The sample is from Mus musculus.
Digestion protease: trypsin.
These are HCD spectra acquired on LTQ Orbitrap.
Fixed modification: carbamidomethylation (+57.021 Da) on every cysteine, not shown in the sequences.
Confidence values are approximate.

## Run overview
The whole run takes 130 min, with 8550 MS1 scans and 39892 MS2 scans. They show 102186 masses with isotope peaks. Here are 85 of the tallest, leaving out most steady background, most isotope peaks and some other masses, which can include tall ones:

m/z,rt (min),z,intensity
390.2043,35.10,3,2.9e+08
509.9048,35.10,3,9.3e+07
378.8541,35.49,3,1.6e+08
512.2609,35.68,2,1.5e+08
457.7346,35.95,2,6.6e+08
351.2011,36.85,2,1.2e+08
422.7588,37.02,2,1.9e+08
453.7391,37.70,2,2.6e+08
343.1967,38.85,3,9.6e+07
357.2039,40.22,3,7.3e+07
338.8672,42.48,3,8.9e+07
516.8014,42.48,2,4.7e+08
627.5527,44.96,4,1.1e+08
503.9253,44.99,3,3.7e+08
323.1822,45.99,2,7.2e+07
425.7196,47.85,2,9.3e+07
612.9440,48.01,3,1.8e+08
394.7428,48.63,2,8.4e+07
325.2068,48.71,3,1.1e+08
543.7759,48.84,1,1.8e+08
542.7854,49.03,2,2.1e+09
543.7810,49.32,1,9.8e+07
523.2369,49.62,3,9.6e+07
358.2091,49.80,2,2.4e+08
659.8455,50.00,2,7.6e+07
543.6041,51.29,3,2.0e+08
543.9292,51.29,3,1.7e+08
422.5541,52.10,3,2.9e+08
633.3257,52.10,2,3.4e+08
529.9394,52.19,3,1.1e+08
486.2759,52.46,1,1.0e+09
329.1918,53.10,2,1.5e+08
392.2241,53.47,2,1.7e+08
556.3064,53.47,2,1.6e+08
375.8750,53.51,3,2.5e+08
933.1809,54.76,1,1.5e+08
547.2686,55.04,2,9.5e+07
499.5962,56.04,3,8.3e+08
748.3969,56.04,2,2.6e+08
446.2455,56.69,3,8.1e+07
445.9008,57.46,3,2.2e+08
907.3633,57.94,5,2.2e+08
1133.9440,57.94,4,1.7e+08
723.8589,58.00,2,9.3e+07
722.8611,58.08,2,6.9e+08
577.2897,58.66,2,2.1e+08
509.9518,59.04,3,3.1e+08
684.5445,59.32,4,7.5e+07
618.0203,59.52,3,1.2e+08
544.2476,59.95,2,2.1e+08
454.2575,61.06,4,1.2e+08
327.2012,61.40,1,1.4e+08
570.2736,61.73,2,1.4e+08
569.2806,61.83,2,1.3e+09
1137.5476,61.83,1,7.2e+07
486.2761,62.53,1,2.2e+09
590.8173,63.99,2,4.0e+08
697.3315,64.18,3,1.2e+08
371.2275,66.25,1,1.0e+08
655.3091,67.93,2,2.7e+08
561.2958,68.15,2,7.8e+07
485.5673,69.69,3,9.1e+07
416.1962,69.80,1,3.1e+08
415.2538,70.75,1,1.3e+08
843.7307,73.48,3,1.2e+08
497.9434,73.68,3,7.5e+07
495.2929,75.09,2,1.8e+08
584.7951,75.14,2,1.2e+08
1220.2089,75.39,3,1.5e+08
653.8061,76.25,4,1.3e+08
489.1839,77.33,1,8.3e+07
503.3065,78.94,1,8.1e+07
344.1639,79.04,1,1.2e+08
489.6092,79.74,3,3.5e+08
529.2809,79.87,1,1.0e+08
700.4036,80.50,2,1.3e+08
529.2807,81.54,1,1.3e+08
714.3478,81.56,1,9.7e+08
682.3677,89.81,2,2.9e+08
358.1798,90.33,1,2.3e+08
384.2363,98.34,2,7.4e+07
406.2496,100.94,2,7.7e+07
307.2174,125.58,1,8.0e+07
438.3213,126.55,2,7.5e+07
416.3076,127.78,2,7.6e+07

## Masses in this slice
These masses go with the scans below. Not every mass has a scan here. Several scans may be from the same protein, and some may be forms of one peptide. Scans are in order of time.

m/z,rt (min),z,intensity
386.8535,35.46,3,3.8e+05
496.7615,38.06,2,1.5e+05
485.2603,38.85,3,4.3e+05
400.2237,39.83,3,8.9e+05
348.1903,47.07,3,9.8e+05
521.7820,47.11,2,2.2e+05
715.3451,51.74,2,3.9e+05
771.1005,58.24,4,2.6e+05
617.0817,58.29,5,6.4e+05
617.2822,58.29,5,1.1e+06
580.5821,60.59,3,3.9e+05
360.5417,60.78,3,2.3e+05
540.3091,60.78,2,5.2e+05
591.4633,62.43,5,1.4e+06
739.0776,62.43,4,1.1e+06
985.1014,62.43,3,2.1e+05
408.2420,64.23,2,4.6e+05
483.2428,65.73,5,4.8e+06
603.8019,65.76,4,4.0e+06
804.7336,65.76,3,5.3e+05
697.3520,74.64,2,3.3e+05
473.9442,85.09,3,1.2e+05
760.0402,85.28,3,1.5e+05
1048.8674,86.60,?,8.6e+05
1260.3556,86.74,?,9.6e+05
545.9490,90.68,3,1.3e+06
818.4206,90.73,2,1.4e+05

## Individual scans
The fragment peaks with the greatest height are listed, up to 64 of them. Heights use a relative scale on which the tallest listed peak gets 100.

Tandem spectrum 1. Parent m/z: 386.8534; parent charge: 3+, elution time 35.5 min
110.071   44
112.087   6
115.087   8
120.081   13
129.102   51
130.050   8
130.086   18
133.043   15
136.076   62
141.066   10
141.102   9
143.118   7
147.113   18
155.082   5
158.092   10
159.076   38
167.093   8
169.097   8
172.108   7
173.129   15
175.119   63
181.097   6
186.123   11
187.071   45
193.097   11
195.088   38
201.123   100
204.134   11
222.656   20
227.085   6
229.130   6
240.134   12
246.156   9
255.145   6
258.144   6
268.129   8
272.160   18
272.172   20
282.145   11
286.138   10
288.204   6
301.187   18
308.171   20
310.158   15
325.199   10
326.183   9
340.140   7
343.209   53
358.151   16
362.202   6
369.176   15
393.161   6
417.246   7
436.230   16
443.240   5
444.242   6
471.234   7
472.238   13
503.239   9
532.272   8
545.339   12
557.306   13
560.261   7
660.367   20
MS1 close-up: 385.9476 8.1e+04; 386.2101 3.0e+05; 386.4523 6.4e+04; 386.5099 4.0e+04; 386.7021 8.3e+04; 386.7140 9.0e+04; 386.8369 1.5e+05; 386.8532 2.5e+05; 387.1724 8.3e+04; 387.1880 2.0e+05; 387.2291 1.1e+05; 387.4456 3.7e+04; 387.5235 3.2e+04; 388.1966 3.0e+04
Call: GHLQYGCPAR (confident)
From: Zinc finger CCHC domain-containing protein 7 (Zcchc7, B1AX39)
Fragment matches:
110.071   44 = imm H
112.087   6 = imm R-NH3
115.087   8 = ?
120.081   13 = ?
129.102   51 = ?
130.050   8 = ?
130.086   18 = ?
133.043   15 = imm C(cam)
136.076   62 = imm Y
141.066   10 = ?
141.102   9 = ?
143.118   7 = ?
147.113   18 = ?
155.082   5 = ?
158.092   10 = y1-NH3
159.076   38 = ?
167.093   8 = a2
169.097   8 = ?
172.108   7 = y3^2+
173.129   15 = ?
175.119   63 = y1
181.097   6 = ?
186.123   11 = ?
187.071   45 = ?
193.097   11 = ?
195.088   38 = b2
201.123   100 = ?
204.134   11 = ?
222.656   20 = ?
227.085   6 = ?
229.130   6 = y2-NH3
240.134   12 = ?
246.156   9 = y2
255.145   6 = ?
258.144   6 = ?
268.129   8 = ?
272.160   18 = ?
272.172   20 = ?
282.145   11 = ?
286.138   10 = ?
288.204   6 = ?
301.187   18 = ?
308.171   20 = b3
310.158   15 = ?
325.199   10 = y3-H2O
326.183   9 = y3-NH3
340.140   7 = ?
343.209   53 = y3
358.151   16 = ?
362.202   6 = ?
369.176   15 = ?
393.161   6 = ?
417.246   7 = ?
436.230   16 = b4
443.240   5 = ?
444.242   6 = ?
471.234   7 = ?
472.238   13 = ?
503.239   9 = y4
532.272   8 = ?
545.339   12 = ?
557.306   13 = ?
560.261   7 = y5
660.367   20 = ?

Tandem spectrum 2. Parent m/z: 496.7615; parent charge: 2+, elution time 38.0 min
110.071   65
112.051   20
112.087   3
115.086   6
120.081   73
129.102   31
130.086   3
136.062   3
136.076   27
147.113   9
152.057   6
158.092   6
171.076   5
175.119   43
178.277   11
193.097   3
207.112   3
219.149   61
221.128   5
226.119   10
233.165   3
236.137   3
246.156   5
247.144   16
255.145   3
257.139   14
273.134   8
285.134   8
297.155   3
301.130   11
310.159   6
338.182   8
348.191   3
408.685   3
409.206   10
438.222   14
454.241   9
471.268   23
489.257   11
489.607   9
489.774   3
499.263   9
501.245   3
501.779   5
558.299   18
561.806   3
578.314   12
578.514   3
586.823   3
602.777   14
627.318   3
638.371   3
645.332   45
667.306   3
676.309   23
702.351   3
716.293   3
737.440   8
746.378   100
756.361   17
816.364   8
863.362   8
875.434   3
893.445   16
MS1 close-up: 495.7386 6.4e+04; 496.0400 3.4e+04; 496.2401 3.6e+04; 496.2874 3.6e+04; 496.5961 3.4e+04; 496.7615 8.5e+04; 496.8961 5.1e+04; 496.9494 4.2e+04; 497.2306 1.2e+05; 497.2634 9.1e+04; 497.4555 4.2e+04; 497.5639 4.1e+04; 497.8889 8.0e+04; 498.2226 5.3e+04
Call: VFTSSPQAR (confident)
From: DNA-directed RNA polymerase I subunit RPA34 (Polr1g, Q76KJ5)
Fragment matches:
110.071   65 = ?
112.051   20 = ?
112.087   3 = imm R-NH3
115.086   6 = ?
120.081   73 = imm F
129.102   31 = ?
130.086   3 = ?
136.062   3 = ?
136.076   27 = ?
147.113   9 = ?
152.057   6 = ?
158.092   6 = y1-NH3
171.076   5 = ?
175.119   43 = y1
178.277   11 = ?
193.097   3 = ?
207.112   3 = ?
219.149   61 = a2
221.128   5 = ?
226.119   10 = internal-PQ
233.165   3 = ?
236.137   3 = y4^2+
246.156   5 = y2
247.144   16 = b2
255.145   3 = ?
257.139   14 = ?
273.134   8 = ?
285.134   8 = ?
297.155   3 = internal-PQA
301.130   11 = ?
310.159   6 = ?
338.182   8 = ?
348.191   3 = b3
408.685   3 = ?
409.206   10 = ?
438.222   14 = y8-H2O^2+
454.241   9 = y4-NH3
471.268   23 = y4
489.257   11 = ?
489.607   9 = ?
489.774   3 = ?
499.263   9 = ?
501.245   3 = ?
501.779   5 = ?
558.299   18 = y5
561.806   3 = ?
578.314   12 = ?
578.514   3 = ?
586.823   3 = ?
602.777   14 = ?
627.318   3 = y6-H2O
638.371   3 = ?
645.332   45 = y6
667.306   3 = ?
676.309   23 = ?
702.351   3 = ?
716.293   3 = ?
737.440   8 = ?
746.378   100 = y7
756.361   17 = ?
816.364   8 = ?
863.362   8 = ?
875.434   3 = y8-H2O
893.445   16 = y8

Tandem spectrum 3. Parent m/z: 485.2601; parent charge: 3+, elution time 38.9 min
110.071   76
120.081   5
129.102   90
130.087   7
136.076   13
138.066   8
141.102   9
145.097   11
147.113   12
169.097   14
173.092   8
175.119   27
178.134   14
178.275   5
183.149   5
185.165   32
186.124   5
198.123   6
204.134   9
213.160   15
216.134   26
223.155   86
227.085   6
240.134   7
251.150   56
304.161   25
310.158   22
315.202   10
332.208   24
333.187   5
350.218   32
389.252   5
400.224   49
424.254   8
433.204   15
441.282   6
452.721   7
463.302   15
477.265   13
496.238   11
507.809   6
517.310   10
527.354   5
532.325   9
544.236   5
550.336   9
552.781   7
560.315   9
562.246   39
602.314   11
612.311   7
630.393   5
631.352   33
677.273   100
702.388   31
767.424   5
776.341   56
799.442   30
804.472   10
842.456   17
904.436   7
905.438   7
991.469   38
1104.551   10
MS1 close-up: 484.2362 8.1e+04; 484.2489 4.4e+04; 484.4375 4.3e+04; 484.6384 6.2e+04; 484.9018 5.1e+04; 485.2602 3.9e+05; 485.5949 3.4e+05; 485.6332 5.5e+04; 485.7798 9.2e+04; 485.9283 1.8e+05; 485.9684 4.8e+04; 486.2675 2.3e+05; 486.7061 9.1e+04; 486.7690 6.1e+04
Call: HIVISKVDEEER (confident)
From: Poly(A)-specific ribonuclease PARN (Parn, Q8VDG3)
Fragment matches:
110.071   76 = imm H
120.081   5 = ?
129.102   90 = ?
130.087   7 = ?
136.076   13 = ?
138.066   8 = ?
141.102   9 = ?
145.097   11 = ?
147.113   12 = ?
169.097   14 = ?
173.092   8 = ?
175.119   27 = y1
178.134   14 = ?
178.275   5 = ?
183.149   5 = ?
185.165   32 = internal-IV-CO
186.124   5 = ?
198.123   6 = internal-SK-H2O
204.134   9 = ?
213.160   15 = internal-IV
216.134   26 = internal-SK
223.155   86 = a2
227.085   6 = ?
240.134   7 = ?
251.150   56 = b2
304.161   25 = y2
310.158   22 = ?
315.202   10 = internal-SKV
332.208   24 = b3-H2O
333.187   5 = ?
350.218   32 = b3
389.252   5 = b7^2+
400.224   49 = ?
424.254   8 = ?
433.204   15 = y3
441.282   6 = ?
452.721   7 = y7^2+
463.302   15 = b4
477.265   13 = ?
496.238   11 = y8^2+
507.809   6 = ?
517.310   10 = ?
527.354   5 = ?
532.325   9 = b5-H2O
544.236   5 = y4-H2O
550.336   9 = b5
552.781   7 = y9^2+
560.315   9 = ?
562.246   39 = y4
602.314   11 = y10^2+
612.311   7 = ?
630.393   5 = ?
631.352   33 = ?
677.273   100 = y5
702.388   31 = ?
767.424   5 = ?
776.341   56 = y6
799.442   30 = ?
804.472   10 = ?
842.456   17 = ?
904.436   7 = y7
905.438   7 = y7 iso1
991.469   38 = y8
1104.551   10 = y9

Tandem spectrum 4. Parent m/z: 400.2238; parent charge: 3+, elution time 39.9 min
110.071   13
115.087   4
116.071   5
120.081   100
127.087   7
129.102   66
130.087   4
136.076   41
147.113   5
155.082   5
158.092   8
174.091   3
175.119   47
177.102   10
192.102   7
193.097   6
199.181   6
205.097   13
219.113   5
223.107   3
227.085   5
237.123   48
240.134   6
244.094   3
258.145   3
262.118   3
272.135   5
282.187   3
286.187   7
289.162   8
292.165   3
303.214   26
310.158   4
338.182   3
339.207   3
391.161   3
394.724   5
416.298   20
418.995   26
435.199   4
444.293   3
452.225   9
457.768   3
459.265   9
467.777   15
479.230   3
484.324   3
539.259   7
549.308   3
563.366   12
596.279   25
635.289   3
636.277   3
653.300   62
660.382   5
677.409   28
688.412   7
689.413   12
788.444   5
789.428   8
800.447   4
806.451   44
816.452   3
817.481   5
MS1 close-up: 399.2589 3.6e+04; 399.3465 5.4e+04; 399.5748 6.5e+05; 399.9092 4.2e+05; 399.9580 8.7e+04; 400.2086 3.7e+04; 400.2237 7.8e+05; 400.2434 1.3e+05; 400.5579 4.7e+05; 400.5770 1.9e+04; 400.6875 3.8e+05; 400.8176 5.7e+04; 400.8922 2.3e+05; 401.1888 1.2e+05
Call: TYKENFLKR (confident)
From: Ubiquitin carboxyl-terminal hydrolase 39 (Usp39, Q3TIX9)
Fragment matches:
110.071   13 = ?
115.087   4 = ?
116.071   5 = ?
120.081   100 = imm F
127.087   7 = ?
129.102   66 = ?
130.087   4 = ?
136.076   41 = imm Y
147.113   5 = ?
155.082   5 = ?
158.092   8 = y1-NH3
174.091   3 = ?
175.119   47 = y1
177.102   10 = ?
192.102   7 = ?
193.097   6 = ?
199.181   6 = ?
205.097   13 = ?
219.113   5 = ?
223.107   3 = ?
227.085   5 = ?
237.123   48 = a2
240.134   6 = internal-KE-H2O
244.094   3 = internal-EN
258.145   3 = internal-KE
262.118   3 = internal-NF
272.135   5 = ?
282.187   3 = y4^2+
286.187   7 = y2-NH3
289.162   8 = ?
292.165   3 = internal-YK
303.214   26 = y2
310.158   4 = ?
338.182   3 = ?
339.207   3 = y5^2+
391.161   3 = internal-ENF
394.724   5 = y6-H2O^2+
416.298   20 = y3
418.995   26 = ?
435.199   4 = ?
444.293   3 = ?
452.225   9 = ?
457.768   3 = ?
459.265   9 = y7-NH3^2+
467.777   15 = y7^2+
479.230   3 = ?
484.324   3 = ?
539.259   7 = ?
549.308   3 = y8^2+
563.366   12 = y4
596.279   25 = ?
635.289   3 = ?
636.277   3 = ?
653.300   62 = ?
660.382   5 = y5-NH3
677.409   28 = y5
688.412   7 = ?
689.413   12 = ?
788.444   5 = y6-H2O
789.428   8 = y6-NH3
800.447   4 = ?
806.451   44 = y6
816.452   3 = ?
817.481   5 = ?

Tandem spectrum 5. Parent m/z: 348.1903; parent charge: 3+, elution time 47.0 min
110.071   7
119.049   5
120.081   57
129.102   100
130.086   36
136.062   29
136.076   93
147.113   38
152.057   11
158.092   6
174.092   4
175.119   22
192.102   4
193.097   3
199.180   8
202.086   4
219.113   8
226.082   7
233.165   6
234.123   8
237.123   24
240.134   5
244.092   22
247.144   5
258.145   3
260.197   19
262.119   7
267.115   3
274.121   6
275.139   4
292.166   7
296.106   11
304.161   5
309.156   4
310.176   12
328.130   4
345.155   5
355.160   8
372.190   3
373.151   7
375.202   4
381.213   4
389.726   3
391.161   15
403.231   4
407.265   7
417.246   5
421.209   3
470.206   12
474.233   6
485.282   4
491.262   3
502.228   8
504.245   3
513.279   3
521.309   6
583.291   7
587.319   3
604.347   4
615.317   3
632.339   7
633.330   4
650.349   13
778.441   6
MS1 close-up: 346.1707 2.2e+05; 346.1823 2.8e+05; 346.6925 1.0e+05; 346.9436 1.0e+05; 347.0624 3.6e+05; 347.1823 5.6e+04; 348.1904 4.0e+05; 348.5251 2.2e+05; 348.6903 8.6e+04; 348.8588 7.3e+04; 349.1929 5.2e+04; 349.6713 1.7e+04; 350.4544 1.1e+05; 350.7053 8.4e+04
Compared with scan 4, the neutral mass is about 156.10 Da lighter. Moved by the same mass: scan 4's y2 to 147.113 (y1 here), y3 to 260.197 (y2 here), y4 to 407.265 (y3 here), y5 to 521.309 (y4 here), y6 to 650.349 (y5 here).
Call: TYKENFLK (confident)
From: Ubiquitin carboxyl-terminal hydrolase 39 (Usp39, Q3TIX9)
Fragment matches:
110.071   7 = ?
119.049   5 = ?
120.081   57 = imm F
129.102   100 = y1-H2O
130.086   36 = y1-NH3
136.062   29 = ?
136.076   93 = imm Y
147.113   38 = y1
152.057   11 = ?
158.092   6 = ?
174.092   4 = ?
175.119   22 = ?
192.102   4 = ?
193.097   3 = ?
199.180   8 = ?
202.086   4 = ?
219.113   8 = ?
226.082   7 = internal-EN-H2O
233.165   6 = ?
234.123   8 = internal-NF-CO
237.123   24 = a2
240.134   5 = internal-KE-H2O
244.092   22 = internal-EN
247.144   5 = ?
258.145   3 = internal-KE
260.197   19 = y2
262.119   7 = internal-NF
267.115   3 = ?
274.121   6 = ?
275.139   4 = ?
292.166   7 = internal-YK
296.106   11 = ?
304.161   5 = ?
309.156   4 = ?
310.176   12 = ?
328.130   4 = ?
345.155   5 = ?
355.160   8 = ?
372.190   3 = internal-KEN
373.151   7 = internal-ENF-H2O
375.202   4 = b3-H2O
381.213   4 = y6-NH3^2+
389.726   3 = y6^2+
391.161   15 = internal-ENF
403.231   4 = ?
407.265   7 = y3
417.246   5 = ?
421.209   3 = internal-YKE
470.206   12 = ?
474.233   6 = ?
485.282   4 = ?
491.262   3 = ?
502.228   8 = ?
504.245   3 = b4-H2O
513.279   3 = ?
521.309   6 = y4
583.291   7 = ?
587.319   3 = ?
604.347   4 = ?
615.317   3 = ?
632.339   7 = y5-H2O
633.330   4 = y5-NH3
650.349   13 = y5
778.441   6 = y6

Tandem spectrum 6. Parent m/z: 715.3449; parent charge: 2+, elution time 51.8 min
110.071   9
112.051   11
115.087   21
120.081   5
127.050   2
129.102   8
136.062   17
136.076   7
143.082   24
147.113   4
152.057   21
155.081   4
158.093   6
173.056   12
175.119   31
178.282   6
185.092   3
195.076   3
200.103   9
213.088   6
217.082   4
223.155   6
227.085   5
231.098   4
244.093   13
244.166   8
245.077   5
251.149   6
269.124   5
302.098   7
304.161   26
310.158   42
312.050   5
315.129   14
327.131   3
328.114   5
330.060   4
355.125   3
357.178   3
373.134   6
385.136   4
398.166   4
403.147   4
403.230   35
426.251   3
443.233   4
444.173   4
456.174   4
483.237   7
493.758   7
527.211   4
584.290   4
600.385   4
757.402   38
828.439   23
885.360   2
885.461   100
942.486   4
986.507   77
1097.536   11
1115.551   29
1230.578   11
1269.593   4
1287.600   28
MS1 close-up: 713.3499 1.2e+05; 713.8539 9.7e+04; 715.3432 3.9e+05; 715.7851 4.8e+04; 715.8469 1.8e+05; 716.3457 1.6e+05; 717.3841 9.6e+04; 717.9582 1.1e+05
Call: AAGDETGAK(bio)VER (probable)
From: Small ribosomal subunit protein eS1 (Rps3a, P97351)
Fragment matches:
110.071   9 = ?
112.051   11 = ?
115.087   21 = a2
120.081   5 = ?
127.050   2 = ?
129.102   8 = ?
136.062   17 = ?
136.076   7 = ?
143.082   24 = b2
147.113   4 = ?
152.057   21 = ?
155.081   4 = ?
158.093   6 = y1-NH3
173.056   12 = internal-GD
175.119   31 = y1
178.282   6 = ?
185.092   3 = ?
195.076   3 = ?
200.103   9 = b3
213.088   6 = internal-ET-H2O
217.082   4 = internal-DE-CO
223.155   6 = ?
227.085   5 = ?
231.098   4 = internal-ET
244.093   13 = internal-AGD
244.166   8 = ?
245.077   5 = internal-DE
251.149   6 = ?
269.124   5 = ?
302.098   7 = internal-GDE
304.161   26 = y2
310.158   42 = ?
312.050   5 = ?
315.129   14 = b4
327.131   3 = ?
328.114   5 = ?
330.060   4 = ?
355.125   3 = ?
357.178   3 = ?
373.134   6 = internal-AGDE
385.136   4 = ?
398.166   4 = ?
403.147   4 = internal-GDET
403.230   35 = y3
426.251   3 = ?
443.233   4 = y6^2+
444.173   4 = b5
456.174   4 = ?
483.237   7 = internal-GAK(bio)
493.758   7 = y7^2+
527.211   4 = b6-H2O
584.290   4 = internal-TGAK(bio)
600.385   4 = ?
757.402   38 = y4
828.439   23 = y5
885.360   2 = ?
885.461   100 = y6
942.486   4 = ?
986.507   77 = y7
1097.536   11 = y8-H2O
1115.551   29 = y8
1230.578   11 = y9
1269.593   4 = y10-H2O
1287.600   28 = y10

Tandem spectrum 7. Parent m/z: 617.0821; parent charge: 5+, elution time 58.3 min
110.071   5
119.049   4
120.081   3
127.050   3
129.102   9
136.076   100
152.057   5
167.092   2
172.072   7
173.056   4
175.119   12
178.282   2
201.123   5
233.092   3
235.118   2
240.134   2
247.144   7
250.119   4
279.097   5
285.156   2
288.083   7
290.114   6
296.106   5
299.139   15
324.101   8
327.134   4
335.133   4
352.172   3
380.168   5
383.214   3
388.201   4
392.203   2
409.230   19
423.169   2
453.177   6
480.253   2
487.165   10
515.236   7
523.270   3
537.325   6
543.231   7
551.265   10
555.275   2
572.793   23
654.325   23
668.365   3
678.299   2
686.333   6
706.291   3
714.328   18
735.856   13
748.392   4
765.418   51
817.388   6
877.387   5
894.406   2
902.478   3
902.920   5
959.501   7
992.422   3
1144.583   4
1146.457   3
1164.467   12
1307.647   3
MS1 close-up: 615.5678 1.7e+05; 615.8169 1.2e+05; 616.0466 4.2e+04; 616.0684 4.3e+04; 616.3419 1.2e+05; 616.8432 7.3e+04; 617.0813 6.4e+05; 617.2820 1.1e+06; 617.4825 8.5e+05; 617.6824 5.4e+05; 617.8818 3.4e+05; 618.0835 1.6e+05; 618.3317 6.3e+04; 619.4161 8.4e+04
Call: KVCYYYDGDIGNYYYGQGHPMKPHR (confident)
From: Histone deacetylase 2 (Hdac2, P70288)
Fragment matches:
110.071   5 = imm H
119.049   4 = ?
120.081   3 = ?
127.050   3 = ?
129.102   9 = ?
136.076   100 = imm Y
152.057   5 = ?
167.092   2 = ?
172.072   7 = internal-GN
173.056   4 = internal-DG
175.119   12 = y1
178.282   2 = ?
201.123   5 = ?
233.092   3 = ?
235.118   2 = internal-HP
240.134   2 = ?
247.144   7 = ?
250.119   4 = ?
279.097   5 = internal-YD
285.156   2 = internal-IGN
288.083   7 = internal-DGD
290.114   6 = ?
296.106   5 = internal-CY-CO
299.139   15 = internal-YY-CO
324.101   8 = internal-CY
327.134   4 = internal-YY
335.133   4 = internal-GNY
352.172   3 = ?
380.168   5 = internal-GQGH
383.214   3 = y6^2+
388.201   4 = b3
392.203   2 = y3-NH3
409.230   19 = y3
423.169   2 = internal-VCY
453.177   6 = ?
480.253   2 = y8^2+
487.165   10 = internal-CYY
515.236   7 = ?
523.270   3 = a4
537.325   6 = y4
543.231   7 = ?
551.265   10 = b4
555.275   2 = ?
572.793   23 = y10^2+
654.325   23 = y11^2+
668.365   3 = y5
678.299   2 = ?
686.333   6 = a5
706.291   3 = ?
714.328   18 = b5
735.856   13 = y12^2+
748.392   4 = y6-NH3
765.418   51 = y6
817.388   6 = y13^2+
877.387   5 = b6
894.406   2 = y15-NH3^2+
902.478   3 = y7
902.920   5 = y15^2+
959.501   7 = y8
992.422   3 = b7
1144.583   4 = y10
1146.457   3 = b9-H2O
1164.467   12 = b9
1307.647   3 = y11

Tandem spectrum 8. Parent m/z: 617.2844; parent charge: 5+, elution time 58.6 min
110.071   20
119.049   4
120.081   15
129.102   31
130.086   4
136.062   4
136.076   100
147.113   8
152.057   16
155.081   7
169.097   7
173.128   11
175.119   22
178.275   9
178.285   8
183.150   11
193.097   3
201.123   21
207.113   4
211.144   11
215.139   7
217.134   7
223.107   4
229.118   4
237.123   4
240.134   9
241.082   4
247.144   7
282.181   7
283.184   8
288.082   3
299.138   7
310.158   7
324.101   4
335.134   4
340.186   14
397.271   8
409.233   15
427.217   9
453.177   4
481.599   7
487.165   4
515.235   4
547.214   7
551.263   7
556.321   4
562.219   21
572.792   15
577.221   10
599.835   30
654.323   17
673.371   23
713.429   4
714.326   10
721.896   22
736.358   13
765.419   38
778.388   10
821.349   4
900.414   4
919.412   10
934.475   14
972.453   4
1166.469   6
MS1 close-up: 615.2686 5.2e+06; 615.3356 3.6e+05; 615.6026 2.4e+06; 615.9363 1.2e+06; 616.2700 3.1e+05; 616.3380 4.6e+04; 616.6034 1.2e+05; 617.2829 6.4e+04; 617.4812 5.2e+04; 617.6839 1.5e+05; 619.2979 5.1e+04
Call: KVCYYYDGDIGNYYYGQGHPMKPHR at M+1 (probable)
From: Histone deacetylase 2 (Hdac2, P70288)
Fragment matches:
110.071   20 = imm H
119.049   4 = ?
120.081   15 = ?
129.102   31 = ?
130.086   4 = ?
136.062   4 = ?
136.076   100 = imm Y
147.113   8 = ?
152.057   16 = ?
155.081   7 = ?
169.097   7 = ?
173.128   11 = ?
175.119   22 = y1
178.275   9 = ?
178.285   8 = ?
183.150   11 = ?
193.097   3 = ?
201.123   21 = ?
207.113   4 = ?
211.144   11 = b2-NH3
215.139   7 = ?
217.134   7 = ?
223.107   4 = ?
229.118   4 = ?
237.123   4 = ?
240.134   9 = ?
241.082   4 = ?
247.144   7 = ?
282.181   7 = ?
283.184   8 = ?
288.082   3 = internal-DGD
299.138   7 = ?
310.158   7 = ?
324.101   4 = ?
335.134   4 = internal-GNY
340.186   14 = ?
397.271   8 = ?
409.233   15 = y3
427.217   9 = ?
453.177   4 = ?
481.599   7 = ?
487.165   4 = internal-CYY
515.235   4 = ?
547.214   7 = internal-YYYG
551.263   7 = b4
556.321   4 = ?
562.219   21 = ?
572.792   15 = y10^2+
577.221   10 = ?
599.835   30 = ?
654.323   17 = y11^2+
673.371   23 = ?
713.429   4 = ?
714.326   10 = b5
721.896   22 = ?
736.358   13 = ?
765.419   38 = y6
778.388   10 = ?
821.349   4 = ?
900.414   4 = ?
919.412   10 = ?
934.475   14 = ?
972.453   4 = ?
1166.469   6 = ?

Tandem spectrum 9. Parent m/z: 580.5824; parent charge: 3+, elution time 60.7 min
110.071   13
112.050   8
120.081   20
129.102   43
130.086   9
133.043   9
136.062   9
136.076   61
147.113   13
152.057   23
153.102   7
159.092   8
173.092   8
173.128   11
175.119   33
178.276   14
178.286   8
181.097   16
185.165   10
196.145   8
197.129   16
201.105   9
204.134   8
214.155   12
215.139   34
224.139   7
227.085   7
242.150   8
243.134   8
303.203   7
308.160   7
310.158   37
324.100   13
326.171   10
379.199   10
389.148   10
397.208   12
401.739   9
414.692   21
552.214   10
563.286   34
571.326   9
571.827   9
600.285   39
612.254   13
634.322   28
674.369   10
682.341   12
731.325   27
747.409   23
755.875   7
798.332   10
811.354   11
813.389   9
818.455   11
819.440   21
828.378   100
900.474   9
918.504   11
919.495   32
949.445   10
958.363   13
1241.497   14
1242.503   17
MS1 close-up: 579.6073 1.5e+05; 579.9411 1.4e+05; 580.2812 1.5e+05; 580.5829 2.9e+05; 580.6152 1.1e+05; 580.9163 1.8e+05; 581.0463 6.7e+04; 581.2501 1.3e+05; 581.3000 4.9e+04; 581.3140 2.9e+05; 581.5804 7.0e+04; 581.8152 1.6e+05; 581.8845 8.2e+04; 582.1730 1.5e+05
Call: YCLDCSLPMSSNHR (probable)
From: Zinc finger CCHC domain-containing protein 7 (Zcchc7, B1AX39)
Fragment matches:
110.071   13 = imm H
112.050   8 = ?
120.081   20 = ?
129.102   43 = ?
130.086   9 = ?
133.043   9 = imm C(cam)
136.062   9 = ?
136.076   61 = imm Y
147.113   13 = ?
152.057   23 = ?
153.102   7 = ?
159.092   8 = ?
173.092   8 = ?
173.128   11 = ?
175.119   33 = y1
178.276   14 = ?
178.286   8 = ?
181.097   16 = ?
185.165   10 = ?
196.145   8 = ?
197.129   16 = ?
201.105   9 = ?
204.134   8 = ?
214.155   12 = ?
215.139   34 = ?
224.139   7 = ?
227.085   7 = ?
242.150   8 = ?
243.134   8 = ?
303.203   7 = ?
308.160   7 = ?
310.158   37 = ?
324.100   13 = b2
326.171   10 = ?
379.199   10 = ?
389.148   10 = internal-CLD
397.208   12 = ?
401.739   9 = ?
414.692   21 = y7^2+
552.214   10 = b4
563.286   34 = ?
571.326   9 = ?
571.827   9 = ?
600.285   39 = y5
612.254   13 = ?
634.322   28 = ?
674.369   10 = ?
682.341   12 = ?
731.325   27 = y6
747.409   23 = ?
755.875   7 = ?
798.332   10 = ?
811.354   11 = y7-NH3
813.389   9 = ?
818.455   11 = ?
819.440   21 = ?
828.378   100 = y7
900.474   9 = ?
918.504   11 = ?
919.495   32 = ?
949.445   10 = ?
958.363   13 = ?
1241.497   14 = ?
1242.503   17 = ?
Likely co-fragmented peptide: EITALAPSTMK [z=2] - y1 at 147.113 | b2 at 243.134 | y3 at 379.199 | y5 at 563.286 | y6 at 634.322 | y7 at 747.409 | y9 at 919.495

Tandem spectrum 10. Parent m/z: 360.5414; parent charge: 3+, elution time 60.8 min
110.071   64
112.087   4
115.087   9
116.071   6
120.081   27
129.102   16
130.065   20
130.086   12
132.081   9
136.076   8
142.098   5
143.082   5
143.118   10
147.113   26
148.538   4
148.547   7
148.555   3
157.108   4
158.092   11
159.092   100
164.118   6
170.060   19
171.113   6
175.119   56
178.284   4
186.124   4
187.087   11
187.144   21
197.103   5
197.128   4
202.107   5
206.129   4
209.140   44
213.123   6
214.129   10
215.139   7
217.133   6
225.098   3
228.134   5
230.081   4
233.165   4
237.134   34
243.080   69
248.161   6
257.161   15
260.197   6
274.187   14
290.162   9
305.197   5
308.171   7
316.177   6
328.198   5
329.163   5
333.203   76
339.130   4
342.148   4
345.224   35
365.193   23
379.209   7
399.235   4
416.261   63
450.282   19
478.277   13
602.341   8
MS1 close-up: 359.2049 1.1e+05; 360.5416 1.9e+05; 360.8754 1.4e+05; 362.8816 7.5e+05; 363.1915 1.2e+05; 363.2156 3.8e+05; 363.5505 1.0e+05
Call: HVAGLWAAVR (confident)
From: EMILIN-1 (Emilin1, Q99K41)
Fragment matches:
110.071   64 = imm H
112.087   4 = imm R-NH3
115.087   9 = internal-AA-CO
116.071   6 = ?
120.081   27 = ?
129.102   16 = ?
130.065   20 = ?
130.086   12 = ?
132.081   9 = ?
136.076   8 = ?
142.098   5 = ?
143.082   5 = internal-AA
143.118   10 = internal-VA-CO
147.113   26 = ?
148.538   4 = ?
148.547   7 = ?
148.555   3 = ?
157.108   4 = y1-H2O
158.092   11 = y1-NH3
159.092   100 = imm W
164.118   6 = ?
170.060   19 = ?
171.113   6 = internal-VA
175.119   56 = y1
178.284   4 = ?
186.124   4 = ?
187.087   11 = ?
187.144   21 = ?
197.103   5 = ?
197.128   4 = ?
202.107   5 = ?
206.129   4 = ?
209.140   44 = a2
213.123   6 = ?
214.129   10 = ?
215.139   7 = ?
217.133   6 = ?
225.098   3 = ?
228.134   5 = internal-VAG
230.081   4 = ?
233.165   4 = ?
237.134   34 = b2
243.080   69 = ?
248.161   6 = ?
257.161   15 = y2-NH3
260.197   6 = ?
274.187   14 = y2
290.162   9 = b3-H2O
305.197   5 = ?
308.171   7 = b3
316.177   6 = ?
328.198   5 = y3-NH3
329.163   5 = internal-WAA
333.203   76 = ?
339.130   4 = ?
342.148   4 = ?
345.224   35 = y3
365.193   23 = b4
379.209   7 = ?
399.235   4 = y4-NH3
416.261   63 = y4
450.282   19 = a5
478.277   13 = b5
602.341   8 = y5

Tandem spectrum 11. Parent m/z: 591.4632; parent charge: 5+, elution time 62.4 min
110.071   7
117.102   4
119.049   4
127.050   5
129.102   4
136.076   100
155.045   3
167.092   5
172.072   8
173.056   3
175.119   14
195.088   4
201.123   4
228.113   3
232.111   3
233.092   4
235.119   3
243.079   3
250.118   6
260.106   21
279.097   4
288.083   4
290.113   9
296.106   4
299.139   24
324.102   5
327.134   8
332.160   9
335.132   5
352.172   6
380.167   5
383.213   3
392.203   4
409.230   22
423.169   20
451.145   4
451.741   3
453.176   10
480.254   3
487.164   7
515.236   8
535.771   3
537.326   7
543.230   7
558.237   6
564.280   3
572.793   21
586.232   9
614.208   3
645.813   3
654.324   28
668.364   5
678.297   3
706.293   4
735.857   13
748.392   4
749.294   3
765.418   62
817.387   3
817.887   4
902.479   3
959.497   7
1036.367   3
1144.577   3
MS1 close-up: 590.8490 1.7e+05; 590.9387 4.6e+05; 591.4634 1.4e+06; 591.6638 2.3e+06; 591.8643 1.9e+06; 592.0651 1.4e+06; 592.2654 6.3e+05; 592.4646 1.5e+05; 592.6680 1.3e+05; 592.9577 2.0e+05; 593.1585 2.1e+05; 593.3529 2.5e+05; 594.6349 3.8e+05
Against scan 7, this peptide measures about 128.09 Da lighter. Shared peaks include that scan's y7, y8, y8^2+, y10, y10^2+, y11^2+, y12^2+ and y13^2+. Moved by the same mass: that scan's b3 to 260.106 (b2 here), b4 to 423.169 (b3 here), b5 to 586.232 (b4 here), b6 to 749.294 (b5 here), b9 to 1036.367 (b8 here).
Call: VCYYYDGDIGNYYYGQGHPMKPHR (confident)
From: Histone deacetylase 2 (Hdac2, P70288)
Fragment matches:
110.071   7 = imm H
117.102   4 = ?
119.049   4 = ?
127.050   5 = ?
129.102   4 = ?
136.076   100 = imm Y
155.045   3 = ?
167.092   5 = internal-GH-CO
172.072   8 = internal-GN
173.056   3 = internal-DG
175.119   14 = y1
195.088   4 = internal-GH
201.123   4 = ?
228.113   3 = ?
232.111   3 = a2
233.092   4 = ?
235.119   3 = internal-HP
243.079   3 = ?
250.118   6 = ?
260.106   21 = b2
279.097   4 = internal-YD
288.083   4 = internal-DGD
290.113   9 = ?
296.106   4 = internal-CY-CO
299.139   24 = internal-YY-CO
324.102   5 = internal-CY
327.134   8 = internal-YY
332.160   9 = ?
335.132   5 = internal-GNY
352.172   6 = ?
380.167   5 = internal-GQGH
383.213   3 = y6^2+
392.203   4 = y3-NH3
409.230   22 = y3
423.169   20 = b3
451.145   4 = internal-YDGD
451.741   3 = y7^2+
453.176   10 = ?
480.254   3 = y8^2+
487.164   7 = internal-CYY
515.236   8 = ?
535.771   3 = y9-NH3^2+
537.326   7 = y4
543.230   7 = ?
558.237   6 = a4
564.280   3 = y10-NH3^2+
572.793   21 = y10^2+
586.232   9 = b4
614.208   3 = ?
645.813   3 = y11-NH3^2+
654.324   28 = y11^2+
668.364   5 = y5
678.297   3 = ?
706.293   4 = ?
735.857   13 = y12^2+
748.392   4 = y6-NH3
749.294   3 = b5
765.418   62 = y6
817.387   3 = y13^2+
817.887   4 = y13^2+ iso1
902.479   3 = y7
959.497   7 = y8
1036.367   3 = b8
1144.577   3 = y10

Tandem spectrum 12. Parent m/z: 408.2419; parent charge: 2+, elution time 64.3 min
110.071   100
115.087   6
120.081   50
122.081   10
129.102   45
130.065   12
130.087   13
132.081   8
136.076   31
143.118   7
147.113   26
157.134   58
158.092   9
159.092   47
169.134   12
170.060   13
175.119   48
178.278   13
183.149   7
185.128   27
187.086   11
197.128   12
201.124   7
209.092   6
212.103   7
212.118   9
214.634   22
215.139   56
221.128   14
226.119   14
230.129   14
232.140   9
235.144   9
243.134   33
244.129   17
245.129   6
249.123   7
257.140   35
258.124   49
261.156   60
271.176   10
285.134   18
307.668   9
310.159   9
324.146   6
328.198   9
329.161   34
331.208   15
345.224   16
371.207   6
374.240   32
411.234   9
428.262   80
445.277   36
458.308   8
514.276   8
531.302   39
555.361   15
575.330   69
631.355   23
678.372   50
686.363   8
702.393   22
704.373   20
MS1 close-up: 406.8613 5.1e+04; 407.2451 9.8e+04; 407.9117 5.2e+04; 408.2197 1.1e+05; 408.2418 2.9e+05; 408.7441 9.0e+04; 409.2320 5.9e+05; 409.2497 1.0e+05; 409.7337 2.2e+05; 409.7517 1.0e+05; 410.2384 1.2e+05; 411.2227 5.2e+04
Call: IAWALNK (confident)
From: SR-related and CTD-associated factor 4 (Scaf4, Q7TSH6) (or a close relative)
Fragment matches:
110.071   100 = ?
115.087   6 = ?
120.081   50 = ?
122.081   10 = ?
129.102   45 = y1-H2O
130.065   12 = ?
130.087   13 = y1-NH3
132.081   8 = ?
136.076   31 = ?
143.118   7 = ?
147.113   26 = y1
157.134   58 = a2
158.092   9 = ?
159.092   47 = imm W
169.134   12 = ?
170.060   13 = ?
175.119   48 = ?
178.278   13 = ?
183.149   7 = ?
185.128   27 = b2
187.086   11 = ?
197.128   12 = ?
201.124   7 = ?
209.092   6 = ?
212.103   7 = ?
212.118   9 = ?
214.634   22 = ?
215.139   56 = ?
221.128   14 = ?
226.119   14 = ?
230.129   14 = ?
232.140   9 = ?
235.144   9 = ?
243.134   33 = ?
244.129   17 = y2-NH3
245.129   6 = ?
249.123   7 = ?
257.140   35 = ?
258.124   49 = ?
261.156   60 = y2
271.176   10 = ?
285.134   18 = ?
307.668   9 = y5-NH3^2+
310.159   9 = ?
324.146   6 = ?
328.198   9 = ?
329.161   34 = internal-AWA
331.208   15 = ?
345.224   16 = ?
371.207   6 = b3
374.240   32 = y3
411.234   9 = ?
428.262   80 = ?
445.277   36 = y4
458.308   8 = ?
514.276   8 = ?
531.302   39 = ?
555.361   15 = ?
575.330   69 = ?
631.355   23 = y5
678.372   50 = ?
686.363   8 = ?
702.393   22 = y6
704.373   20 = ?

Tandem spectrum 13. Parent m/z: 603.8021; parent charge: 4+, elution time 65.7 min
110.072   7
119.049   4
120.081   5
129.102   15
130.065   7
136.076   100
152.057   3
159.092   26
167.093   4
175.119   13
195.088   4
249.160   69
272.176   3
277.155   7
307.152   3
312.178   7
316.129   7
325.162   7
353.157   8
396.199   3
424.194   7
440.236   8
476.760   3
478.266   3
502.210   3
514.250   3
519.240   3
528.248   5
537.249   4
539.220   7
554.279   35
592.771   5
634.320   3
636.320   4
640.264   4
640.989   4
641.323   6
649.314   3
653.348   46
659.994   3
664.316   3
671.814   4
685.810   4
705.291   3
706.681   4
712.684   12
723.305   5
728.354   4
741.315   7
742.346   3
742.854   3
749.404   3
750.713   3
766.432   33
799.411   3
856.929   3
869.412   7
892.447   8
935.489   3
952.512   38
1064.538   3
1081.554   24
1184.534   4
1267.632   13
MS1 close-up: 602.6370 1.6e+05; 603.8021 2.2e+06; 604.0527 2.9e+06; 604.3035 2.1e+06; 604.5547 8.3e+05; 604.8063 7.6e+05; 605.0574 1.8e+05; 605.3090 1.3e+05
Call: YIGTGHADTTKWEWLVNQHR (confident)
From: Splicing factor 3B subunit 5 (Sf3b5, Q923D4)
Fragment matches:
110.072   7 = imm H
119.049   4 = ?
120.081   5 = ?
129.102   15 = ?
130.065   7 = ?
136.076   100 = imm Y
152.057   3 = ?
159.092   26 = imm W
167.093   4 = internal-GH-CO
175.119   13 = y1
195.088   4 = internal-GH
249.160   69 = a2
272.176   3 = ?
277.155   7 = b2
307.152   3 = ?
312.178   7 = y2
316.129   7 = internal-WE
325.162   7 = ?
353.157   8 = internal-GTGH
396.199   3 = ?
424.194   7 = ?
440.236   8 = y3
476.760   3 = y7^2+
478.266   3 = ?
502.210   3 = internal-WEW
514.250   3 = ?
519.240   3 = ?
528.248   5 = ?
537.249   4 = y4-NH3
539.220   7 = ?
554.279   35 = y4
592.771   5 = ?
634.320   3 = y9^2+
636.320   4 = y5-NH3
640.264   4 = ?
640.989   4 = y15^3+
641.323   6 = y15^3+ iso1
649.314   3 = ?
653.348   46 = y5
659.994   3 = y16^3+
664.316   3 = ?
671.814   4 = ?
685.810   4 = ?
705.291   3 = ?
706.681   4 = ?
712.684   12 = y18^3+
723.305   5 = ?
728.354   4 = ?
741.315   7 = ?
742.346   3 = ?
742.854   3 = ?
749.404   3 = y6-NH3
750.713   3 = ?
766.432   33 = y6
799.411   3 = y12^2+
856.929   3 = y13^2+
869.412   7 = ?
892.447   8 = y14^2+
935.489   3 = y7-NH3
952.512   38 = y7
1064.538   3 = ?
1081.554   24 = y8
1184.534   4 = ?
1267.632   13 = y9

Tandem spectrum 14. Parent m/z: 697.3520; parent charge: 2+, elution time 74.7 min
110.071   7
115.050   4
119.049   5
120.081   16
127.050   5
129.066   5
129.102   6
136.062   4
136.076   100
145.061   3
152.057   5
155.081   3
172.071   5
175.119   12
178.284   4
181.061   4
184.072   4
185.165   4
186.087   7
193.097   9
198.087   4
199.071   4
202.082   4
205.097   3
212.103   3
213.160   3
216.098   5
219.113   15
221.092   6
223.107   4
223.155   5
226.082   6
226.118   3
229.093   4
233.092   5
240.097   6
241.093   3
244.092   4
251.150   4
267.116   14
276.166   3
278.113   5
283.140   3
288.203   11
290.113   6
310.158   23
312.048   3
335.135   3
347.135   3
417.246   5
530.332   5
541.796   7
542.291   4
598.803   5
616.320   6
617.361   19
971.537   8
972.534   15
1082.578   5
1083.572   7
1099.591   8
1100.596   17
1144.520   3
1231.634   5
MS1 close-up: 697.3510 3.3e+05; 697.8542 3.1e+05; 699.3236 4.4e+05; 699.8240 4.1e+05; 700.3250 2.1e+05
Call: YMQK(bio)SLELR (probable)
From: Tetratricopeptide repeat protein 14 (Ttc14, Q9CSP9)
Fragment matches:
110.071   7 = ?
115.050   4 = ?
119.049   5 = ?
120.081   16 = ?
127.050   5 = ?
129.066   5 = ?
129.102   6 = ?
136.062   4 = ?
136.076   100 = imm Y
145.061   3 = ?
152.057   5 = ?
155.081   3 = ?
172.071   5 = ?
175.119   12 = y1
178.284   4 = ?
181.061   4 = ?
184.072   4 = ?
185.165   4 = ?
186.087   7 = ?
193.097   9 = ?
198.087   4 = ?
199.071   4 = ?
202.082   4 = ?
205.097   3 = ?
212.103   3 = ?
213.160   3 = ?
216.098   5 = ?
219.113   15 = ?
221.092   6 = ?
223.107   4 = ?
223.155   5 = ?
226.082   6 = ?
226.118   3 = ?
229.093   4 = ?
233.092   5 = ?
240.097   6 = ?
241.093   3 = ?
244.092   4 = ?
251.150   4 = ?
267.116   14 = a2
276.166   3 = ?
278.113   5 = ?
283.140   3 = ?
288.203   11 = y2
290.113   6 = ?
310.158   23 = ?
312.048   3 = ?
335.135   3 = ?
347.135   3 = ?
417.246   5 = y3
530.332   5 = y4
541.796   7 = ?
542.291   4 = ?
598.803   5 = ?
616.320   6 = ?
617.361   19 = y5
971.537   8 = y6
972.534   15 = ?
1082.578   5 = ?
1083.572   7 = ?
1099.591   8 = y7
1100.596   17 = ?
1144.520   3 = ?
1231.634   5 = ?

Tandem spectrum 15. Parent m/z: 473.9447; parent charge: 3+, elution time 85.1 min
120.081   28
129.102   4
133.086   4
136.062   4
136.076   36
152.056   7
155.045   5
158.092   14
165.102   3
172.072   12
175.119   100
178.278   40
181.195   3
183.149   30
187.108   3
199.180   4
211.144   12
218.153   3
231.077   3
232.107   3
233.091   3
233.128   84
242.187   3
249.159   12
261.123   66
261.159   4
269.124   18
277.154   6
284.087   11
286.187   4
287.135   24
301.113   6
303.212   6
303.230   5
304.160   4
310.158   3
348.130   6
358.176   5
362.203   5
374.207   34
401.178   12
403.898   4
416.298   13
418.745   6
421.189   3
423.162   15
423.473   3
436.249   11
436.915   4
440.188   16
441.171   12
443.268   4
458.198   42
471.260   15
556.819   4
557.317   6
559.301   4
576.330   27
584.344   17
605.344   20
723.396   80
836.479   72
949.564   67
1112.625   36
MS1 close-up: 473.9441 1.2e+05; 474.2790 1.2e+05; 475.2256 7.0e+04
Call: LPPYLIFCIKR (confident)
From: Ubiquitin carboxyl-terminal hydrolase 39 (Usp39, Q3TIX9)
Fragment matches:
120.081   28 = imm F
129.102   4 = ?
133.086   4 = ?
136.062   4 = ?
136.076   36 = imm Y
152.056   7 = ?
155.045   5 = ?
158.092   14 = y1-NH3
165.102   3 = ?
172.072   12 = ?
175.119   100 = y1
178.278   40 = ?
181.195   3 = ?
183.149   30 = a2
187.108   3 = ?
199.180   4 = ?
211.144   12 = b2
218.153   3 = ?
231.077   3 = ?
232.107   3 = ?
233.091   3 = ?
233.128   84 = internal-PY-CO
242.187   3 = internal-IK
249.159   12 = internal-YL-CO
261.123   66 = internal-PY
261.159   4 = internal-IF
269.124   18 = ?
277.154   6 = internal-YL
284.087   11 = ?
286.187   4 = y2-NH3
287.135   24 = ?
301.113   6 = ?
303.212   6 = y2
303.230   5 = ?
304.160   4 = ?
310.158   3 = ?
348.130   6 = ?
358.176   5 = internal-PPY
362.203   5 = y5^2+
374.207   34 = internal-PYL
401.178   12 = ?
403.898   4 = y9^3+
416.298   13 = y3
418.745   6 = y6^2+
421.189   3 = internal-IFC
423.162   15 = ?
423.473   3 = ?
436.249   11 = y10^3+
436.915   4 = ?
440.188   16 = ?
441.171   12 = ?
443.268   4 = a4
458.198   42 = ?
471.260   15 = b4
556.819   4 = y8^2+
557.317   6 = ?
559.301   4 = y4-NH3
576.330   27 = y4
584.344   17 = b5
605.344   20 = y9^2+
723.396   80 = y5
836.479   72 = y6
949.564   67 = y7
1112.625   36 = y8

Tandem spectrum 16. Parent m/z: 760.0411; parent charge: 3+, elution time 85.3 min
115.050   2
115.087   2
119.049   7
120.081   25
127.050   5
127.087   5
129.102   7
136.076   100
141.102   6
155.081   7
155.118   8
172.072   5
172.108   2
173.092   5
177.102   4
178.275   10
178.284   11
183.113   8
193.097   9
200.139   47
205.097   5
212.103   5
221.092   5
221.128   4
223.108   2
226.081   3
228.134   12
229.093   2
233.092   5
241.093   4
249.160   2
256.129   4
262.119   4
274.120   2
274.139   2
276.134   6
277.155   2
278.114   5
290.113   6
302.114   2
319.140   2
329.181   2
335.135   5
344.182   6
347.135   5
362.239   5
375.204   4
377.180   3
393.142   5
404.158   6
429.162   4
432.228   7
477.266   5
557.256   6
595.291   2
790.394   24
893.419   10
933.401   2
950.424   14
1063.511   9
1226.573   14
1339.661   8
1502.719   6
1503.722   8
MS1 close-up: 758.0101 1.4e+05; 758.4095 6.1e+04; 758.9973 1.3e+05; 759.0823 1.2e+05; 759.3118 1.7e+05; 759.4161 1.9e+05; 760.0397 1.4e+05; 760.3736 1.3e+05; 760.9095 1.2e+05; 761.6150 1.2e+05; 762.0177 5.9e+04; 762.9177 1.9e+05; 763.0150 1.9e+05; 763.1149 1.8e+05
Call: NITATFQYLYLCPSEDKSK (confident)
From: SR-related and CTD-associated factor 4 (Scaf4, Q7TSH6)
Fragment matches:
115.050   2 = ?
115.087   2 = ?
119.049   7 = ?
120.081   25 = imm F
127.050   5 = ?
127.087   5 = ?
129.102   7 = y1-H2O
136.076   100 = imm Y
141.102   6 = ?
155.081   7 = internal-TA-H2O
155.118   8 = ?
172.072   5 = ?
172.108   2 = ?
173.092   5 = internal-TA
177.102   4 = ?
178.275   10 = ?
178.284   11 = ?
183.113   8 = ?
193.097   9 = ?
200.139   47 = a2
205.097   5 = ?
212.103   5 = ?
221.092   5 = ?
221.128   4 = ?
223.108   2 = ?
226.081   3 = ?
228.134   12 = b2
229.093   2 = ?
233.092   5 = ?
241.093   4 = ?
249.160   2 = internal-YL-CO
256.129   4 = internal-TAT-H2O
262.119   4 = ?
274.120   2 = internal-LC
274.139   2 = internal-TAT
276.134   6 = internal-FQ
277.155   2 = internal-YL
278.114   5 = ?
290.113   6 = ?
302.114   2 = ?
319.140   2 = ?
329.181   2 = b3
335.135   5 = ?
344.182   6 = ?
347.135   5 = ?
362.239   5 = y3
375.204   4 = ?
377.180   3 = internal-TFQ
393.142   5 = ?
404.158   6 = ?
429.162   4 = internal-PSED
432.228   7 = ?
477.266   5 = y4
557.256   6 = internal-PSEDK
595.291   2 = ?
790.394   24 = y7
893.419   10 = ?
933.401   2 = y8-NH3
950.424   14 = y8
1063.511   9 = y9
1226.573   14 = y10
1339.661   8 = y11
1502.719   6 = y12
1503.722   8 = y12 iso1

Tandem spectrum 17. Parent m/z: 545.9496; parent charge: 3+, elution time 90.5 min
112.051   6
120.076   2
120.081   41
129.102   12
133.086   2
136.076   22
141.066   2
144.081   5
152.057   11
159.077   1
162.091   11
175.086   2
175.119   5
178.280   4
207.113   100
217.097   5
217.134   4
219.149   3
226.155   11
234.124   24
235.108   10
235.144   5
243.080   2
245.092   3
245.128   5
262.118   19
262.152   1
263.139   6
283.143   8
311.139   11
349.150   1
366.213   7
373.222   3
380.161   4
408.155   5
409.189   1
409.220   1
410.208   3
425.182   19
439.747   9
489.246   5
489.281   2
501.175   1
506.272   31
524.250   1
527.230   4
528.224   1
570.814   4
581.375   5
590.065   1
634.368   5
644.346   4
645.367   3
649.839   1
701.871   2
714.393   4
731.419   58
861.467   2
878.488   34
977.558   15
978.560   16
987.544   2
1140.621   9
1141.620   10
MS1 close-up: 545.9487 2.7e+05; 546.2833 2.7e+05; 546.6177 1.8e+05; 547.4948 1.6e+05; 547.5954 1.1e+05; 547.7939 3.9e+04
Call: SFNFYVFPKPFSR (confident)
From: Poly(A)-specific ribonuclease PARN (Parn, Q8VDG3)
Fragment matches:
112.051   6 = ?
120.076   2 = ?
120.081   41 = imm F
129.102   12 = ?
133.086   2 = ?
136.076   22 = imm Y
141.066   2 = ?
144.081   5 = ?
152.057   11 = ?
159.077   1 = ?
162.091   11 = ?
175.086   2 = ?
175.119   5 = y1
178.280   4 = ?
207.113   100 = a2
217.097   5 = b2-H2O
217.134   4 = internal-FP-CO
219.149   3 = ?
226.155   11 = internal-PK
234.124   24 = internal-FN-CO
235.108   10 = b2
235.144   5 = internal-YV-CO
243.080   2 = ?
245.092   3 = ?
245.128   5 = internal-FP
262.118   19 = internal-FN
262.152   1 = y2
263.139   6 = internal-YV
283.143   8 = internal-FY-CO
311.139   11 = internal-FY
349.150   1 = b3
366.213   7 = y6^2+
373.222   3 = internal-FPK
380.161   4 = ?
408.155   5 = ?
409.189   1 = internal-FNF
409.220   1 = y3
410.208   3 = internal-FYV
425.182   19 = internal-NFY
439.747   9 = y7^2+
489.246   5 = y4-NH3
489.281   2 = y8^2+
501.175   1 = ?
506.272   31 = y4
524.250   1 = internal-NFYV
527.230   4 = ?
528.224   1 = ?
570.814   4 = y9^2+
581.375   5 = ?
590.065   1 = ?
634.368   5 = y5
644.346   4 = y10^2+
645.367   3 = ?
649.839   1 = ?
701.871   2 = ?
714.393   4 = y6-NH3
731.419   58 = y6
861.467   2 = y7-NH3
878.488   34 = y7
977.558   15 = y8
978.560   16 = y8 iso1
987.544   2 = ?
1140.621   9 = y9
1141.620   10 = y9 iso1

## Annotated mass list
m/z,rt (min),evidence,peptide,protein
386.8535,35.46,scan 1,GHLQYGCPAR,Zcchc7
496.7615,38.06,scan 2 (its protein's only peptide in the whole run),VFTSSPQAR,Polr1g (rests on one peptide)
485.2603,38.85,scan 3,HIVISKVDEEER,Parn
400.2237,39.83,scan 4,TYKENFLKR,Usp39
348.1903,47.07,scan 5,TYKENFLK,Usp39
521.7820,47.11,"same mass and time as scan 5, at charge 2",TYKENFLK,Usp39
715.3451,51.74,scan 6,AAGDETGAK(bio)VER,Rps3a
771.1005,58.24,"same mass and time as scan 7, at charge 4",KVCYYYDGDIGNYYYGQGHPMKPHR,Hdac2
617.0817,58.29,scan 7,KVCYYYDGDIGNYYYGQGHPMKPHR,Hdac2
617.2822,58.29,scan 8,KVCYYYDGDIGNYYYGQGHPMKPHR at M+1,Hdac2
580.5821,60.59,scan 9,YCLDCSLPMSSNHR,Zcchc7
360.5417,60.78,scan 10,HVAGLWAAVR,Emilin1
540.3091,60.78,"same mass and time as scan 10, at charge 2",HVAGLWAAVR,Emilin1
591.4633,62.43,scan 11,VCYYYDGDIGNYYYGQGHPMKPHR,Hdac2
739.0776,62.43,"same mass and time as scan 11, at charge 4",VCYYYDGDIGNYYYGQGHPMKPHR,Hdac2
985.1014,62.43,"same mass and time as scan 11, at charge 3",VCYYYDGDIGNYYYGQGHPMKPHR,Hdac2
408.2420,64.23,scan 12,IAWALNK,Scaf4 (or a close relative)
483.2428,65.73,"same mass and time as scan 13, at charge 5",YIGTGHADTTKWEWLVNQHR,Sf3b5
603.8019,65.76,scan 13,YIGTGHADTTKWEWLVNQHR,Sf3b5
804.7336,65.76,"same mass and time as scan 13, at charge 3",YIGTGHADTTKWEWLVNQHR,Sf3b5
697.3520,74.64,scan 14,YMQK(bio)SLELR,Ttc14
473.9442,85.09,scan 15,LPPYLIFCIKR,Usp39
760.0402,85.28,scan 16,NITATFQYLYLCPSEDKSK,Scaf4
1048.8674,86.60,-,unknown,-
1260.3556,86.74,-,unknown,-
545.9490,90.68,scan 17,SFNFYVFPKPFSR,Parn
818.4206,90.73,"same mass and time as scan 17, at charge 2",SFNFYVFPKPFSR,Parn

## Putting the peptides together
- Scans 1 and 9: 2 peptides of Zinc finger CCHC domain-containing protein 7 (Zcchc7, B1AX39). These scans cover residues 267-290 of its 541 residues.
- Scans 3 and 17: 2 peptides of Poly(A)-specific ribonuclease PARN (Parn, Q8VDG3). These scans cover residues 87-99 and 231-242 of its 624 residues.
- Scans 4, 5 and 15: 3 peptides of Ubiquitin carboxyl-terminal hydrolase 39 (Usp39, Q3TIX9). These scans cover residues 431-439 and 445-455 of its 564 residues.
- Scans 7, 8 and 11: 2 peptides of Histone deacetylase 2 (Hdac2, P70288). These scans cover residues 11-35 of its 488 residues.
- Scans 12 and 16: 2 peptides of SR-related and CTD-associated factor 4 (Scaf4, Q7TSH6). These scans cover residues 91-109 and 638-644 of its 1183 residues. 1 of the peptides could also come from a close relative.